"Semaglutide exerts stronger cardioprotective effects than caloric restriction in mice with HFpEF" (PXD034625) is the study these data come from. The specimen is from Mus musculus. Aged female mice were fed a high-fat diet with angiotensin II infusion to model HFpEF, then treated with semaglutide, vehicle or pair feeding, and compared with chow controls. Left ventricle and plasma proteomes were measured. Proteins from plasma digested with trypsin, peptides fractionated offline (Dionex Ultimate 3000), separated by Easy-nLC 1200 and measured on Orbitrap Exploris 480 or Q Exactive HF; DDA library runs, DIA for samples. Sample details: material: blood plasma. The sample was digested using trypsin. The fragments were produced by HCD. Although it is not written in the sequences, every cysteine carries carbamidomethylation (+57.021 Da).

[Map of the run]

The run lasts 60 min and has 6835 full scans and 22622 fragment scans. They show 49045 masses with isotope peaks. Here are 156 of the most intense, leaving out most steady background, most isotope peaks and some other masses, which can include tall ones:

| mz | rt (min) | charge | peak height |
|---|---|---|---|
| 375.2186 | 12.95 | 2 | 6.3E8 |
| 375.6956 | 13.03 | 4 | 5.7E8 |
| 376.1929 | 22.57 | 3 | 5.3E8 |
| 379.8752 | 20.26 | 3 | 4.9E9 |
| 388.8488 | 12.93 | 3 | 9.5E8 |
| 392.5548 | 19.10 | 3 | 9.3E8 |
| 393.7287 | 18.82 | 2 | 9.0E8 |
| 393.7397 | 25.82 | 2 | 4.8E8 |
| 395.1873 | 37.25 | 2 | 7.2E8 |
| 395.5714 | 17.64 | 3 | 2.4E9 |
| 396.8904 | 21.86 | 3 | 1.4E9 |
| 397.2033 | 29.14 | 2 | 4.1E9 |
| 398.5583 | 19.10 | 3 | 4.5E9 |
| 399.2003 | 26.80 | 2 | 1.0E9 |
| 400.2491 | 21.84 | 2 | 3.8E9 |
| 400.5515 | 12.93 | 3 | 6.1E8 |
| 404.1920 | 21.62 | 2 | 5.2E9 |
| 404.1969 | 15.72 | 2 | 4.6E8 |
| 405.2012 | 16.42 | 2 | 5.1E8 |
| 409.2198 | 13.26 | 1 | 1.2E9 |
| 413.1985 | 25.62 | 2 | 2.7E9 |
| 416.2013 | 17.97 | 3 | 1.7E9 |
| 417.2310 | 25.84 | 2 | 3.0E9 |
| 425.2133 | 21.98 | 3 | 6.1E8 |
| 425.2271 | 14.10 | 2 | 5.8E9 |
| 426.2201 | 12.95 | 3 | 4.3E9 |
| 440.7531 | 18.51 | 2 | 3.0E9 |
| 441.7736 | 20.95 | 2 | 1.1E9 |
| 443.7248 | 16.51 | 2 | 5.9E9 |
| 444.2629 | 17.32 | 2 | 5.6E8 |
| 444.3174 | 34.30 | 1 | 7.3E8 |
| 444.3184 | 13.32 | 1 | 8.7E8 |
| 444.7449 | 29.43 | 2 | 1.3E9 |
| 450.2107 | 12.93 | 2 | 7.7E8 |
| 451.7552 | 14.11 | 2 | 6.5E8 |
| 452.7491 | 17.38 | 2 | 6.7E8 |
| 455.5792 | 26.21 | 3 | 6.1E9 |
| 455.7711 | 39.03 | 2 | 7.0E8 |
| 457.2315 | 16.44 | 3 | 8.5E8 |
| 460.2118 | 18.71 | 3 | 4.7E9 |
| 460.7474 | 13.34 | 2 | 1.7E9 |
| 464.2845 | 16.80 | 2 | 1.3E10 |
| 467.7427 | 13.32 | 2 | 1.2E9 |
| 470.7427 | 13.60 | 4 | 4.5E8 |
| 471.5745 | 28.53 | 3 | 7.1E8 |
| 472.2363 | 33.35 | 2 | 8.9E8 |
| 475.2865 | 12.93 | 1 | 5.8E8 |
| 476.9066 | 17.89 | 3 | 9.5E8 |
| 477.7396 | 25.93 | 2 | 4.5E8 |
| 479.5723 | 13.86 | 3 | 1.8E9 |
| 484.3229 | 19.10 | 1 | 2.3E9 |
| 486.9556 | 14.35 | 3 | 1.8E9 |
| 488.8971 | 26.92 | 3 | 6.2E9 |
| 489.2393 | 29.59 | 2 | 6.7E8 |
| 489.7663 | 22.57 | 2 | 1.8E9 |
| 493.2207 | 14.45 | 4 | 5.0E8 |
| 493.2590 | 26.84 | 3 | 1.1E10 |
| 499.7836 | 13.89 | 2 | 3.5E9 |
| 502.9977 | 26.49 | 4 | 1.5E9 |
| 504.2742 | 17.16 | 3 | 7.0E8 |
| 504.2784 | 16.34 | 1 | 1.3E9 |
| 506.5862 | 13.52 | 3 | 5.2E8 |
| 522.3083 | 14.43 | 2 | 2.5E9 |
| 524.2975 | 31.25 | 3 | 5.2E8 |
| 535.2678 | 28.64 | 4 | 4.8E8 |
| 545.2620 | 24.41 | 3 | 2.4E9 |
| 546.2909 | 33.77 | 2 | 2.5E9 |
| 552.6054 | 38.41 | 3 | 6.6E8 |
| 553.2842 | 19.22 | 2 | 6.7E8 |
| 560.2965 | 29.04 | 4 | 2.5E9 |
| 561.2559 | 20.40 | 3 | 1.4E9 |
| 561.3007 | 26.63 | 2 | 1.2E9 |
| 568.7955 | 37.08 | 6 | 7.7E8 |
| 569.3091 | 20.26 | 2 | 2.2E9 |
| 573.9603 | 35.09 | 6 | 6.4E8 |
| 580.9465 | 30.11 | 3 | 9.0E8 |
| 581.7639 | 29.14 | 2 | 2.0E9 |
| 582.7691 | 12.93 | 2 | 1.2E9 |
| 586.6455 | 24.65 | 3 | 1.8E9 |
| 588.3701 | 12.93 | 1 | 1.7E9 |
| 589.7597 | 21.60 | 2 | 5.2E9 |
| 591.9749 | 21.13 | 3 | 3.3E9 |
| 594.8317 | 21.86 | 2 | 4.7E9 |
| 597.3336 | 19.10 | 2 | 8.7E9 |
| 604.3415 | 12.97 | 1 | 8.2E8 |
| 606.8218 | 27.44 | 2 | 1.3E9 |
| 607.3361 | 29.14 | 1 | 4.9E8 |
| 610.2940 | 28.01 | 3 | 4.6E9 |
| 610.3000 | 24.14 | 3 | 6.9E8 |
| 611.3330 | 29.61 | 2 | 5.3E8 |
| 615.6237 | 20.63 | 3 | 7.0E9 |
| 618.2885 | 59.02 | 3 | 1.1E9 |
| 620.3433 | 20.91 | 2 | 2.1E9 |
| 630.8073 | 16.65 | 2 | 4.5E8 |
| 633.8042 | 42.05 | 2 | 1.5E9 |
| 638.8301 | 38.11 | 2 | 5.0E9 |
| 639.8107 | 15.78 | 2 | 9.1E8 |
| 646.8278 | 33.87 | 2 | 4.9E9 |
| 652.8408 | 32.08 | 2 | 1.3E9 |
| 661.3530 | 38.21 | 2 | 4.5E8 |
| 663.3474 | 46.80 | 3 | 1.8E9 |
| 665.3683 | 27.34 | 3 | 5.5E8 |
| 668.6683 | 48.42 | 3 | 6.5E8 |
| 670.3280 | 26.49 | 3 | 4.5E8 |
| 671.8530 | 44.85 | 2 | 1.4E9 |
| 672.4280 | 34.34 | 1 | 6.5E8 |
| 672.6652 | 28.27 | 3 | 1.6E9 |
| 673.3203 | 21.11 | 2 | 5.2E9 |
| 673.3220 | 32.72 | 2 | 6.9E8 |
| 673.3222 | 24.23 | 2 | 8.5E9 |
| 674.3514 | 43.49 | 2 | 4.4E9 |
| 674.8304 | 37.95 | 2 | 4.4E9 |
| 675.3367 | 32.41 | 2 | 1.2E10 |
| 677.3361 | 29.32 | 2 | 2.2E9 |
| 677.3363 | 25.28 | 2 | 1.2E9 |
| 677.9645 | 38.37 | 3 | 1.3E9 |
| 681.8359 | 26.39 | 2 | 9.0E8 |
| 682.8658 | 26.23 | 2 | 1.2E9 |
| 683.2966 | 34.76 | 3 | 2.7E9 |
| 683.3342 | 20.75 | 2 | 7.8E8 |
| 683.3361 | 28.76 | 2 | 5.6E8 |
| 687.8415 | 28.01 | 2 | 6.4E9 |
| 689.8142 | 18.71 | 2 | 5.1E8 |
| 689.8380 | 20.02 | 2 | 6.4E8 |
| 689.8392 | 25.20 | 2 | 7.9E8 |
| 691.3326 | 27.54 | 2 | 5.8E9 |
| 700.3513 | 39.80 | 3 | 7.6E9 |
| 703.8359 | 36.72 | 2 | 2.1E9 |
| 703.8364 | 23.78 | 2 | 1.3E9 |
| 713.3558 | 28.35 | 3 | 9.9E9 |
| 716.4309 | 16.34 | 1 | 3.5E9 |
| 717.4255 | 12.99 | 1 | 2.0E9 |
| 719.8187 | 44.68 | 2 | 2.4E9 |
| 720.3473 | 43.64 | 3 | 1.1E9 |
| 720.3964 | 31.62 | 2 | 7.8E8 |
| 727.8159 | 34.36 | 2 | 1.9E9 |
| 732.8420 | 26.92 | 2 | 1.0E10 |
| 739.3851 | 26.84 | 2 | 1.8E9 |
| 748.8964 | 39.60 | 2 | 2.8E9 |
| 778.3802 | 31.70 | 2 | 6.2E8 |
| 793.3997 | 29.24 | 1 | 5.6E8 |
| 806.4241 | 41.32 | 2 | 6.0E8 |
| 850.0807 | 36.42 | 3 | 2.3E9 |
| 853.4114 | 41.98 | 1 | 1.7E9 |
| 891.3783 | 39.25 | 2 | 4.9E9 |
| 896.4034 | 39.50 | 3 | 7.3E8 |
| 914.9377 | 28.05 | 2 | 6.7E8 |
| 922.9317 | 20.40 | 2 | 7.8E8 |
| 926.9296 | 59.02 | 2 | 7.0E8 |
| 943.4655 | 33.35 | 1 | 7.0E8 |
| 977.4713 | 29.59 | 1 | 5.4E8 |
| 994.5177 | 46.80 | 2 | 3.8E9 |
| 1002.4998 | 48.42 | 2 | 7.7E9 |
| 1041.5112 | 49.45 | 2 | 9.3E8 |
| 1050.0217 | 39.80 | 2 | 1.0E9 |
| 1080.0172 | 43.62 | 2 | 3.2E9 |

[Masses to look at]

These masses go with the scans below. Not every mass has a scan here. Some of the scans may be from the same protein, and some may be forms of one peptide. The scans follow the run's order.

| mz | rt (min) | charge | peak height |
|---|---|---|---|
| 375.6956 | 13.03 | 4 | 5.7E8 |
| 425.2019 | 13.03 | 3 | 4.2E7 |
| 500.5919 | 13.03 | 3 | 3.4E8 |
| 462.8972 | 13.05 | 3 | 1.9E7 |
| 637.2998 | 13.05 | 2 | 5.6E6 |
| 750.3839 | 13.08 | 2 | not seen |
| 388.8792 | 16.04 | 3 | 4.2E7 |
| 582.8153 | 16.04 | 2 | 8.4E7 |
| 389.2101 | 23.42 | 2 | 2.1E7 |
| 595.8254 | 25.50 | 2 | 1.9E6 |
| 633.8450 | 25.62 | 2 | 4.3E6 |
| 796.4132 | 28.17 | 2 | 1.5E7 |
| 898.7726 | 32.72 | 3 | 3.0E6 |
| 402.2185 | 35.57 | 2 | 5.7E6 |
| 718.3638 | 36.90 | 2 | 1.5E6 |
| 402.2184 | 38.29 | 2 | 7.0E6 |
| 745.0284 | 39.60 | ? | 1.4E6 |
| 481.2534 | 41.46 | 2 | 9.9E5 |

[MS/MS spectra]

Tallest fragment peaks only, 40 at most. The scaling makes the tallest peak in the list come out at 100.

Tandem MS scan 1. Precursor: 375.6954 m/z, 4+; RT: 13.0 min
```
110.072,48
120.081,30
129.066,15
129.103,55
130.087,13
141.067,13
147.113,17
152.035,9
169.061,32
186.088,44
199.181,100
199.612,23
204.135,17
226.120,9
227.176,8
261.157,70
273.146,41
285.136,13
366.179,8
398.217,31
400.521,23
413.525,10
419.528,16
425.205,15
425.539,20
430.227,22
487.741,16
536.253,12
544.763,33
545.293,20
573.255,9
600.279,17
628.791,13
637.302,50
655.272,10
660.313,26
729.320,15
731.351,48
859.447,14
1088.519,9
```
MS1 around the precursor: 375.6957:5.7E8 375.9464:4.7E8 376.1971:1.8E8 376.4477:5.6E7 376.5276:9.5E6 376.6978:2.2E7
Putative peptide: LIGQNDKADFHGGK
Match confidence: high
Fragment matches: {"Imm-H": 110.072, "Imm-F": 120.081, "y1-H2O+": 129.103, "y1-NH3+": 130.087, "y1+": 147.113, "int(GQ)": 186.088, "a2+": 199.181, "y4++": 199.612, "y2+": 204.135, "b2+": 227.176, "y3+": 261.157, "y5++": 273.146, "int(FH)": 285.136, "y7++": 366.179, "y4+": 398.217, "y12+++": 425.205, "y12+++ isotope": 425.539, "y8++": 430.227, "y9++": 487.741, "y10-NH3++": 536.253, "y10++": 544.763, "y11-NH3++": 600.279, "y12-NH3++": 628.791, "y12++": 637.302, "y6+": 660.313, "y7+": 731.351, "y8+": 859.447, "y10+": 1088.519}

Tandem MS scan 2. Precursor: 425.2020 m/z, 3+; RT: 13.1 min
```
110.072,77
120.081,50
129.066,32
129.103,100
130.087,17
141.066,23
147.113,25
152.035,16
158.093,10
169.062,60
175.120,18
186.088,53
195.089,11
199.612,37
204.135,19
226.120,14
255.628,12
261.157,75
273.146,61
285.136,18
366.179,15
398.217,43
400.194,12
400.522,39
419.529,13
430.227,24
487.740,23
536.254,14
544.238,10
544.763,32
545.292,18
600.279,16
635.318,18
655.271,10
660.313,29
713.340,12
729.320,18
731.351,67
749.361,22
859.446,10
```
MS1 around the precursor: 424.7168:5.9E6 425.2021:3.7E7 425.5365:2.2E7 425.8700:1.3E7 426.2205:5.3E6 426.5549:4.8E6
Relative to scan 1, this peptide measures about 226.17 Da lighter. The two peak together, so the shorter may have broken off the longer in the ion source. Recurring here: scan 1's y5++, y6+, y7+, y7++, y8+, y8++, y9++ and y10++.
Putative peptide: GQNDKADFHGGK
Match confidence: high
Fragment matches: {"Imm-H": 110.072, "Imm-F": 120.081, "y1-H2O+": 129.103, "y1-NH3+": 130.087, "y1+": 147.113, "a2+": 158.093, "b2-NH3+": 169.062, "b2+": 186.088, "int(HG)": 195.089, "y4++": 199.612, "y2+": 204.135, "y3+": 261.157, "y5++": 273.146, "int(FH)": 285.136, "y7++": 366.179, "y4+": 398.217, "precursor-NH3+++": 419.529, "y8++": 430.227, "y9++": 487.740, "y10-NH3++": 536.254, "y10++": 544.763, "y11-NH3++": 600.279, "y6+": 660.313, "y7-H2O+": 713.340, "b7+": 729.320, "y7+": 731.351, "y8+": 859.446}

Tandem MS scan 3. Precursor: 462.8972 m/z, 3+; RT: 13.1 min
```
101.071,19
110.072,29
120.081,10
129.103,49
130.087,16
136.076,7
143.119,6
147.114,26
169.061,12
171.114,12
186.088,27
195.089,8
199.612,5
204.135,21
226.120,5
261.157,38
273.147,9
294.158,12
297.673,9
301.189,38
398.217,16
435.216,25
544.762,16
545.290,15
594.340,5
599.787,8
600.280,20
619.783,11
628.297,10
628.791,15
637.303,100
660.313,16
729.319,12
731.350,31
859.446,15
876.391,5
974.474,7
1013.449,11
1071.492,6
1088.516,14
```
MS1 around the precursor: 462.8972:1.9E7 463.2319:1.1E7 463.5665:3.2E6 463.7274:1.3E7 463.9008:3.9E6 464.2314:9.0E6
Relative to scan 1, this peptide measures about 113.08 Da lighter. The two peak together, so the shorter may have broken off the longer in the ion source. The peaks in common include that scan's y4++, y5++, y6+, y7+, y8+, y10+, y10++ and y12++.
Putative peptide: IGQNDKADFHGGK
Match confidence: high
Fragment matches: {"Imm-Q": 101.071, "Imm-H": 110.072, "Imm-F": 120.081, "y1-H2O+": 129.103, "y1-NH3+": 130.087, "a2+": 143.119, "y1+": 147.114, "b2+": 171.114, "int(GQ)": 186.088, "int(HG)": 195.089, "y4++": 199.612, "y2+": 204.135, "y3+": 261.157, "y5++": 273.147, "y4+": 398.217, "y10++": 544.762, "y5+": 545.290, "y11-H2O++": 599.787, "y11-NH3++": 600.280, "y12-H2O++": 628.297, "y12-NH3++": 628.791, "y12++": 637.303, "y6+": 660.313, "y7+": 731.350, "y8+": 859.446, "y9+": 974.474, "y10-NH3+": 1071.492, "y10+": 1088.516}

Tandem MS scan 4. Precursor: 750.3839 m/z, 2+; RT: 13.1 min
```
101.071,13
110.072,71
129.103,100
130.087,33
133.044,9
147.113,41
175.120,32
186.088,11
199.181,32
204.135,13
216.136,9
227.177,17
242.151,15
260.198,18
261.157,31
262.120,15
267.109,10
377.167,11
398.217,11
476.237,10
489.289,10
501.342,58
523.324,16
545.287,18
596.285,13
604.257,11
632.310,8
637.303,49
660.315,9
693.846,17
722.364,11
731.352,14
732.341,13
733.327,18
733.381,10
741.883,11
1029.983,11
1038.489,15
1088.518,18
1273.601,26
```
The same neutral mass as scan 1, at another charge and at about the same time. The peaks in common include scan 1's y1+, y2+, y3+, y4+, y6+, y7+, y10+ and y12++.
Putative peptide: LIGQNDKADFHGGK
Match confidence: high
Fragment matches: {"Imm-Q": 101.071, "Imm-H": 110.072, "y1-H2O+": 129.103, "y1-NH3+": 130.087, "y1+": 147.113, "int(GQ)": 186.088, "a2+": 199.181, "y2+": 204.135, "b2+": 227.177, "y3+": 261.157, "y4+": 398.217, "y5+": 545.287, "y12++": 637.303, "y6+": 660.315, "y13++": 693.846, "y7+": 731.352, "y10+": 1088.518, "y12+": 1273.601}

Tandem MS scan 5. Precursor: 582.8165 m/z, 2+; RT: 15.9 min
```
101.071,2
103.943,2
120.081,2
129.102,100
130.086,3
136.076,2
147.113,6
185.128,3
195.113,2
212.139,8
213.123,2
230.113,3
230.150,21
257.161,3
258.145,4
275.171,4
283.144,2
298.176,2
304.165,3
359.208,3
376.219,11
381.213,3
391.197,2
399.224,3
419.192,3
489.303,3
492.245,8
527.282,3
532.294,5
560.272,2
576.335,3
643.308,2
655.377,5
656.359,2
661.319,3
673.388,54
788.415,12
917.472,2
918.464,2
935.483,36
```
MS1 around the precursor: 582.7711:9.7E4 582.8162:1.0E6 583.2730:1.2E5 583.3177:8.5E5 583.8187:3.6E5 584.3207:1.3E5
Putative peptide: TKFDPSLTQK
Match confidence: high
Fragment matches: {"Imm-Q": 101.071, "Imm-F": 120.081, "y1-H2O+": 129.102, "y1-NH3+": 130.086, "y1+": 147.113, "b2-H2O+": 212.139, "b2-NH3+": 213.123, "int(TQ)": 230.113, "b2+": 230.150, "y2-H2O+": 257.161, "y2-NH3+": 258.145, "y2+": 275.171, "int(PSL)": 298.176, "b3-H2O+": 359.208, "y3+": 376.219, "int(KFD)": 391.197, "int(PSLT)": 399.224, "y4+": 489.303, "b4+": 492.245, "int(PSLTQ)": 527.282, "y9++": 532.294, "y5+": 576.335, "y6-H2O+": 655.377, "y6-NH3+": 656.359, "y6+": 673.388, "y7+": 788.415, "y8-H2O+": 917.472, "y8-NH3+": 918.464, "y8+": 935.483}

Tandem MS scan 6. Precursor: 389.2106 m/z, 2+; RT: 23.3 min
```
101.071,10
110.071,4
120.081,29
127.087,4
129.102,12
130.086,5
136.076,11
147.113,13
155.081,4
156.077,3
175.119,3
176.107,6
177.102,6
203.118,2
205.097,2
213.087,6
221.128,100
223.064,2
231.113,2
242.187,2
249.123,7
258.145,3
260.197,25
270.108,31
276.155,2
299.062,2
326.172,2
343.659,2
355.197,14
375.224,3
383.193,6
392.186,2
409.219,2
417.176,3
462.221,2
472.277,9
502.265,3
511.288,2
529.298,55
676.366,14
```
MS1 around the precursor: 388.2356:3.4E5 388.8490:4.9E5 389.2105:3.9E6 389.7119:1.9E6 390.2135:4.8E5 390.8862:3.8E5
Putative peptide: TFGPDLK
Match confidence: high
Fragment matches: {"Imm-F": 120.081, "int(GP-CO)": 127.087, "y1-H2O+": 129.102, "y1-NH3+": 130.086, "y1+": 147.113, "int(GP)": 155.081, "int(FG-CO)": 177.102, "int(FG)": 205.097, "int(PD)": 213.087, "a2+": 221.128, "b2-H2O+": 231.113, "y2-H2O+": 242.187, "b2+": 249.123, "y2+": 260.197, "int(GPD)": 270.108, "int(PDL)": 326.172, "y3+": 375.224, "int(GPDL)": 383.193, "int(FGPD)": 417.176, "y4+": 472.277, "y5-H2O+": 511.288, "y5+": 529.298, "y6+": 676.366}

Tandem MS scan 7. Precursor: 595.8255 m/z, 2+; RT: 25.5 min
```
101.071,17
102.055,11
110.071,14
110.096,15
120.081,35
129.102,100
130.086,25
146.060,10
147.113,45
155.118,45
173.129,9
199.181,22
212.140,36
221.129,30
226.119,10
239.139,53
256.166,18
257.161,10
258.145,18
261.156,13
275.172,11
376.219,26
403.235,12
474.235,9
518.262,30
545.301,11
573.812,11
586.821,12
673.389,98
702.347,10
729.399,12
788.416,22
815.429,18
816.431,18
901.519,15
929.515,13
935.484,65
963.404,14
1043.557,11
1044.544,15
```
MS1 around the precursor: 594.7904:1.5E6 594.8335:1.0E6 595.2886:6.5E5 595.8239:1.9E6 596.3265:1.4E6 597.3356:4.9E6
Relative to scan 5, this peptide measures about 26.02 Da heavier. Shared peaks include that scan's y1+, y2+, y3+, y6+, y7+ and y8+. Moved by the same mass: scan 5's b2+ to 256.166, b4+ to 518.262.
Putative peptide: (+26)-TKFDPSLTQK
Match confidence: medium
Fragment matches: {"Imm-Q": 101.071, "Imm-F": 120.081, "y1-H2O+": 129.102, "y1-NH3+": 130.086, "y1+": 147.113, "b2-NH3+": 239.139, "b2+": 256.166, "y2-H2O+": 257.161, "y2-NH3+": 258.145, "y2+": 275.172, "y3+": 376.219, "b3+": 403.235, "b4+": 518.262, "precursor-H2O++": 586.821, "y6+": 673.389, "b6+": 702.347, "y7+": 788.416, "b7+": 815.429, "b7+ isotope": 816.431, "y8+": 935.484, "b9+": 1044.544}

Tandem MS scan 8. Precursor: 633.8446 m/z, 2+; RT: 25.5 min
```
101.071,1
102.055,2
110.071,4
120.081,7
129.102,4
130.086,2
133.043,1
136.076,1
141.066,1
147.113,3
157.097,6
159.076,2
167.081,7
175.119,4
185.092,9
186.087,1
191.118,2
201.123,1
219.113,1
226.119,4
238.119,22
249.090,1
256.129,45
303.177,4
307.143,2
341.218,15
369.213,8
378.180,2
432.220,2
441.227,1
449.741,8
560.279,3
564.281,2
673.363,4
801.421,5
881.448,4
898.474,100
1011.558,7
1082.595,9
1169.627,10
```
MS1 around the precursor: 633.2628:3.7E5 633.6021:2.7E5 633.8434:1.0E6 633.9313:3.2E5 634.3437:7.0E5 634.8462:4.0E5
Putative peptide: PSALPQLQEQR
Match confidence: high
Fragment matches: {"Imm-Q": 101.071, "Imm-E": 102.055, "int(SA-H2O)": 141.066, "a2+": 157.097, "int(SA)": 159.076, "b2-H2O+": 167.081, "y1+": 175.119, "b2+": 185.092, "int(PQ)": 226.119, "b3-H2O+": 238.119, "b3+": 256.129, "y2+": 303.177, "a4+": 341.218, "b4+": 369.213, "y3+": 432.220, "y7-NH3++": 441.227, "y7++": 449.741, "y4+": 560.279, "y5+": 673.363, "y6+": 801.421, "y7-NH3+": 881.448, "y7+": 898.474, "y8+": 1011.558, "y9+": 1082.595, "y10+": 1169.627}

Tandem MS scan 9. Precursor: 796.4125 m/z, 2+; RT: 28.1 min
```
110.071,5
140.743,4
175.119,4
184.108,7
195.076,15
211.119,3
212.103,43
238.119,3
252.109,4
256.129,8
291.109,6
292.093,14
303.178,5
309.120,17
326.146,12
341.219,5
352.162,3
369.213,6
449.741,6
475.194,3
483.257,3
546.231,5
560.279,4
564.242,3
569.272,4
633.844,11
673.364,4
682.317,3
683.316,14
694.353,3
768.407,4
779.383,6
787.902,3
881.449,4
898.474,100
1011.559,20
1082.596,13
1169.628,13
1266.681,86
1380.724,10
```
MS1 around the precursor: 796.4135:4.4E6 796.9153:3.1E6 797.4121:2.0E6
Compared with scan 8, this peptide measures about 325.14 Da heavier. Recurring here: that scan's y2+, y4+, y5+, y7+, y7++, y8+, y9+ and y10+. Moved by the same mass: scan 8's b4+ to 694.353 (b7+ here).
Putative peptide: NPNPSALPQLQEQR
Match confidence: high
Fragment matches: {"y1+": 175.119, "a2+": 184.108, "b2-NH3+": 195.076, "b2+": 212.103, "int(PSA-H2O)": 238.119, "int(PSA)": 256.129, "y2+": 303.178, "b3-NH3+": 309.120, "b3+": 326.146, "int(PSAL)": 369.213, "y7++": 449.741, "y4+": 560.279, "b6-NH3+": 564.242, "y11++": 633.844, "y5+": 673.364, "b7+": 694.353, "precursor-NH3++": 787.902, "y7-NH3+": 881.449, "y7+": 898.474, "y8+": 1011.559, "y9+": 1082.596, "y10+": 1169.628, "y11+": 1266.681, "y12+": 1380.724}

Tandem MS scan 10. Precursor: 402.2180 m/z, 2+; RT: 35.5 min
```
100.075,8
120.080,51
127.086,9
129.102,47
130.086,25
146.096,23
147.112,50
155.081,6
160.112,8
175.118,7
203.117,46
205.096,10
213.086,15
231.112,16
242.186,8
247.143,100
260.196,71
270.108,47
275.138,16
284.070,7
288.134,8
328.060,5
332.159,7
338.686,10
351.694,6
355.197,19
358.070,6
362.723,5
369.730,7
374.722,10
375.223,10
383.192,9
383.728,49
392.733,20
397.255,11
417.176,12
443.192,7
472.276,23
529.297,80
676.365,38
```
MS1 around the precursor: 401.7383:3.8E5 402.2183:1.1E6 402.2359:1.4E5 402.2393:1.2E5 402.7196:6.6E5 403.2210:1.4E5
Relative to scan 6, the neutral mass is about 26.01 Da heavier. Recurring here: scan 6's y1+, y2+, y3+, y4+, y5+ and y6+. Moved by the same mass: scan 6's b2+ to 275.138.
Putative peptide: (+26)-TFGPDLK
Match confidence: fairly high
Fragment matches: {"a1+": 100.075, "Imm-F": 120.080, "int(GP-CO)": 127.086, "y1-H2O+": 129.102, "y1-NH3+": 130.086, "y1+": 147.112, "int(GP)": 155.081, "int(FG)": 205.096, "int(PD)": 213.086, "y2-H2O+": 242.186, "a2+": 247.143, "y2+": 260.196, "int(GPD)": 270.108, "b2+": 275.138, "b3+": 332.159, "y6++": 338.686, "y3+": 375.223, "int(GPDL)": 383.192, "int(FGPD)": 417.176, "y4+": 472.276, "y5+": 529.297, "y6+": 676.365}

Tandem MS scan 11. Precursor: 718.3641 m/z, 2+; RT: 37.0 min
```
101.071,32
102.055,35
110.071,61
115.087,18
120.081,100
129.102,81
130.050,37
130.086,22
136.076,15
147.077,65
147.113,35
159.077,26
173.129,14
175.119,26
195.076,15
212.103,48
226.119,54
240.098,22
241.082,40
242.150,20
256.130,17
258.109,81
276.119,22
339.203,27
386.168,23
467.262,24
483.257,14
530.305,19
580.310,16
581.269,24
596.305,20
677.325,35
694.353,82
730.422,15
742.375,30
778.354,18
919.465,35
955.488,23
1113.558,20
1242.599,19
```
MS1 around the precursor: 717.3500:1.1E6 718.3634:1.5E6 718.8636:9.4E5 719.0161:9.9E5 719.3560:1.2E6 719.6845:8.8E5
Relative to scan 9, this peptide measures about 156.10 Da lighter. Recurring here: scan 9's b2+ and b7+. Shifted by that mass: scan 9's y2+ to 147.077 (y1+ here), y7+ to 742.375 (y6+ here).
Putative peptide: NPNPSALPQLQEQ
Match confidence: high
Fragment matches: {"Imm-Q": 101.071, "Imm-E": 102.055, "y1-NH3+": 130.050, "y1+": 147.077, "b2-NH3+": 195.076, "b2+": 212.103, "int(PSA)": 256.130, "y2-H2O+": 258.109, "y2+": 276.119, "int(LPQ)": 339.203, "y3-H2O+": 386.168, "int(PQLQ)": 467.262, "int(PNPSAL)": 580.310, "b6+": 581.269, "int(PQLQE)": 596.305, "b7-NH3+": 677.325, "b7+": 694.353, "y6+": 742.375, "b9+": 919.465}

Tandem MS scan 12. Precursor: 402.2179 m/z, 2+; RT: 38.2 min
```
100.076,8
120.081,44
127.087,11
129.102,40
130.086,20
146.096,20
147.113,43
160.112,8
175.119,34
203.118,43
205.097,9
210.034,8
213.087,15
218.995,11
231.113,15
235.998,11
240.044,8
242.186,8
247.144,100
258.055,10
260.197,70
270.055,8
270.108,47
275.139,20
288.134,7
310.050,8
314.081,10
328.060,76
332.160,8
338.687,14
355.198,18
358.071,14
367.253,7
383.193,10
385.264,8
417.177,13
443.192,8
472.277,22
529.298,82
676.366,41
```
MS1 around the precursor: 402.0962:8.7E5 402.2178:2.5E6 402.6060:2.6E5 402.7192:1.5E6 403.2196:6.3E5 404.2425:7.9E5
Same precursor as scan 10, but 3 min later. Shared peaks include scan 10's b2+, b3+, y1+, y2+, y4+, y5+, y6+ and y6++.
Putative peptide: (+26)-TFGPDLK
Match confidence: fairly high
Fragment matches: {"a1+": 100.076, "Imm-F": 120.081, "y1-H2O+": 129.102, "y1-NH3+": 130.086, "y1+": 147.113, "int(FG)": 205.097, "int(PD)": 213.087, "y2-H2O+": 242.186, "a2+": 247.144, "y2+": 260.197, "int(GPD)": 270.108, "b2+": 275.139, "b3+": 332.160, "y6++": 338.687, "int(GPDL)": 383.193, "int(FGPD)": 417.177, "y4+": 472.277, "y5+": 529.298, "y6+": 676.366}

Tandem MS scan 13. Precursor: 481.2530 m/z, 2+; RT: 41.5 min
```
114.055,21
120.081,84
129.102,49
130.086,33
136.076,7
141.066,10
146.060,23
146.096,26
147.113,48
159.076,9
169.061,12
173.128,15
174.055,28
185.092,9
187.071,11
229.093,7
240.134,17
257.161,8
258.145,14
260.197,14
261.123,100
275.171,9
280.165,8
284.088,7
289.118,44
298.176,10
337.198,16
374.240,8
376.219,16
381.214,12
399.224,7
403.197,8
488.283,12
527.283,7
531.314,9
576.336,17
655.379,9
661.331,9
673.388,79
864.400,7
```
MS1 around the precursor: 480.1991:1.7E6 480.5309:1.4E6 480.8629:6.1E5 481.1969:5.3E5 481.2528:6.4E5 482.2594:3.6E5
Compared with scan 5, this peptide measures about 203.13 Da lighter. Shared peaks include scan 5's y1+, y2+, y3+, y5+ and y6+. Moved by the same mass: scan 5's b4+ to 289.118 (b2+ here).
Putative peptide: (+26)-FDPSLTQK
Match confidence: fairly high
Fragment matches: {"Imm-F": 120.081, "y1-H2O+": 129.102, "y1-NH3+": 130.086, "a1+": 146.096, "y1+": 147.113, "int(PS)": 185.092, "y2-H2O+": 257.161, "y2-NH3+": 258.145, "a2+": 261.123, "y2+": 275.171, "int(PSL-H2O)": 280.165, "b2+": 289.118, "int(PSL)": 298.176, "y6++": 337.198, "y3+": 376.219, "int(PSLT)": 399.224, "int(PSLTQ)": 527.283, "y5+": 576.336, "y6-H2O+": 655.379, "y6+": 673.388}

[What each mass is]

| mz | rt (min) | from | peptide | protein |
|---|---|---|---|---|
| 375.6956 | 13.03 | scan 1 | LIGQNDKADFHGGK | Serpinf2 |
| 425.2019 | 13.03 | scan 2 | GQNDKADFHGGK | Serpinf2 |
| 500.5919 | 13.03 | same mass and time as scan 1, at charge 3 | LIGQNDKADFHGGK | Serpinf2 |
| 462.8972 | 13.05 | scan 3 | IGQNDKADFHGGK | Serpinf2 |
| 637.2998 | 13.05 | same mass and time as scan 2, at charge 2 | GQNDKADFHGGK | Serpinf2 |
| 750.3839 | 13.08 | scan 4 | LIGQNDKADFHGGK | Serpinf2 |
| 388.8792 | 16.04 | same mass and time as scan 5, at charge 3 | TKFDPSLTQK | Serpinf2 |
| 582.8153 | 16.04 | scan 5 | TKFDPSLTQK | Serpinf2 |
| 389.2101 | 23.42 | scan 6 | TFGPDLK | Serpinf2 |
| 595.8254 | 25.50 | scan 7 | (+26)-TKFDPSLTQK (uncertain) | Serpinf2, if the peptide is right |
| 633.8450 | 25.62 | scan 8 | PSALPQLQEQR | Serpinf2 |
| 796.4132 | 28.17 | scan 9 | NPNPSALPQLQEQR | Serpinf2 |
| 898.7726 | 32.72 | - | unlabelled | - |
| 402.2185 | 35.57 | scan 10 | (+26)-TFGPDLK | Serpinf2 |
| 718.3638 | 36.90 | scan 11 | NPNPSALPQLQEQ | Serpinf2 |
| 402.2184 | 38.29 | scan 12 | (+26)-TFGPDLK | Serpinf2 |
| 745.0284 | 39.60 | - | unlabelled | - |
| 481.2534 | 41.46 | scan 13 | (+26)-FDPSLTQK | Serpinf2 |

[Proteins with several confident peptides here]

- Scans 1, 2, 3, 4, 5, 6, 8, 9, 10, 11, 12 and 13: 9 peptides of Alpha-2-antiplasmin (Serpinf2, Q61247). These scans cover residues 243-252, 435-448 and 455-475 of its 491 residues. Scan 7 may belong here too.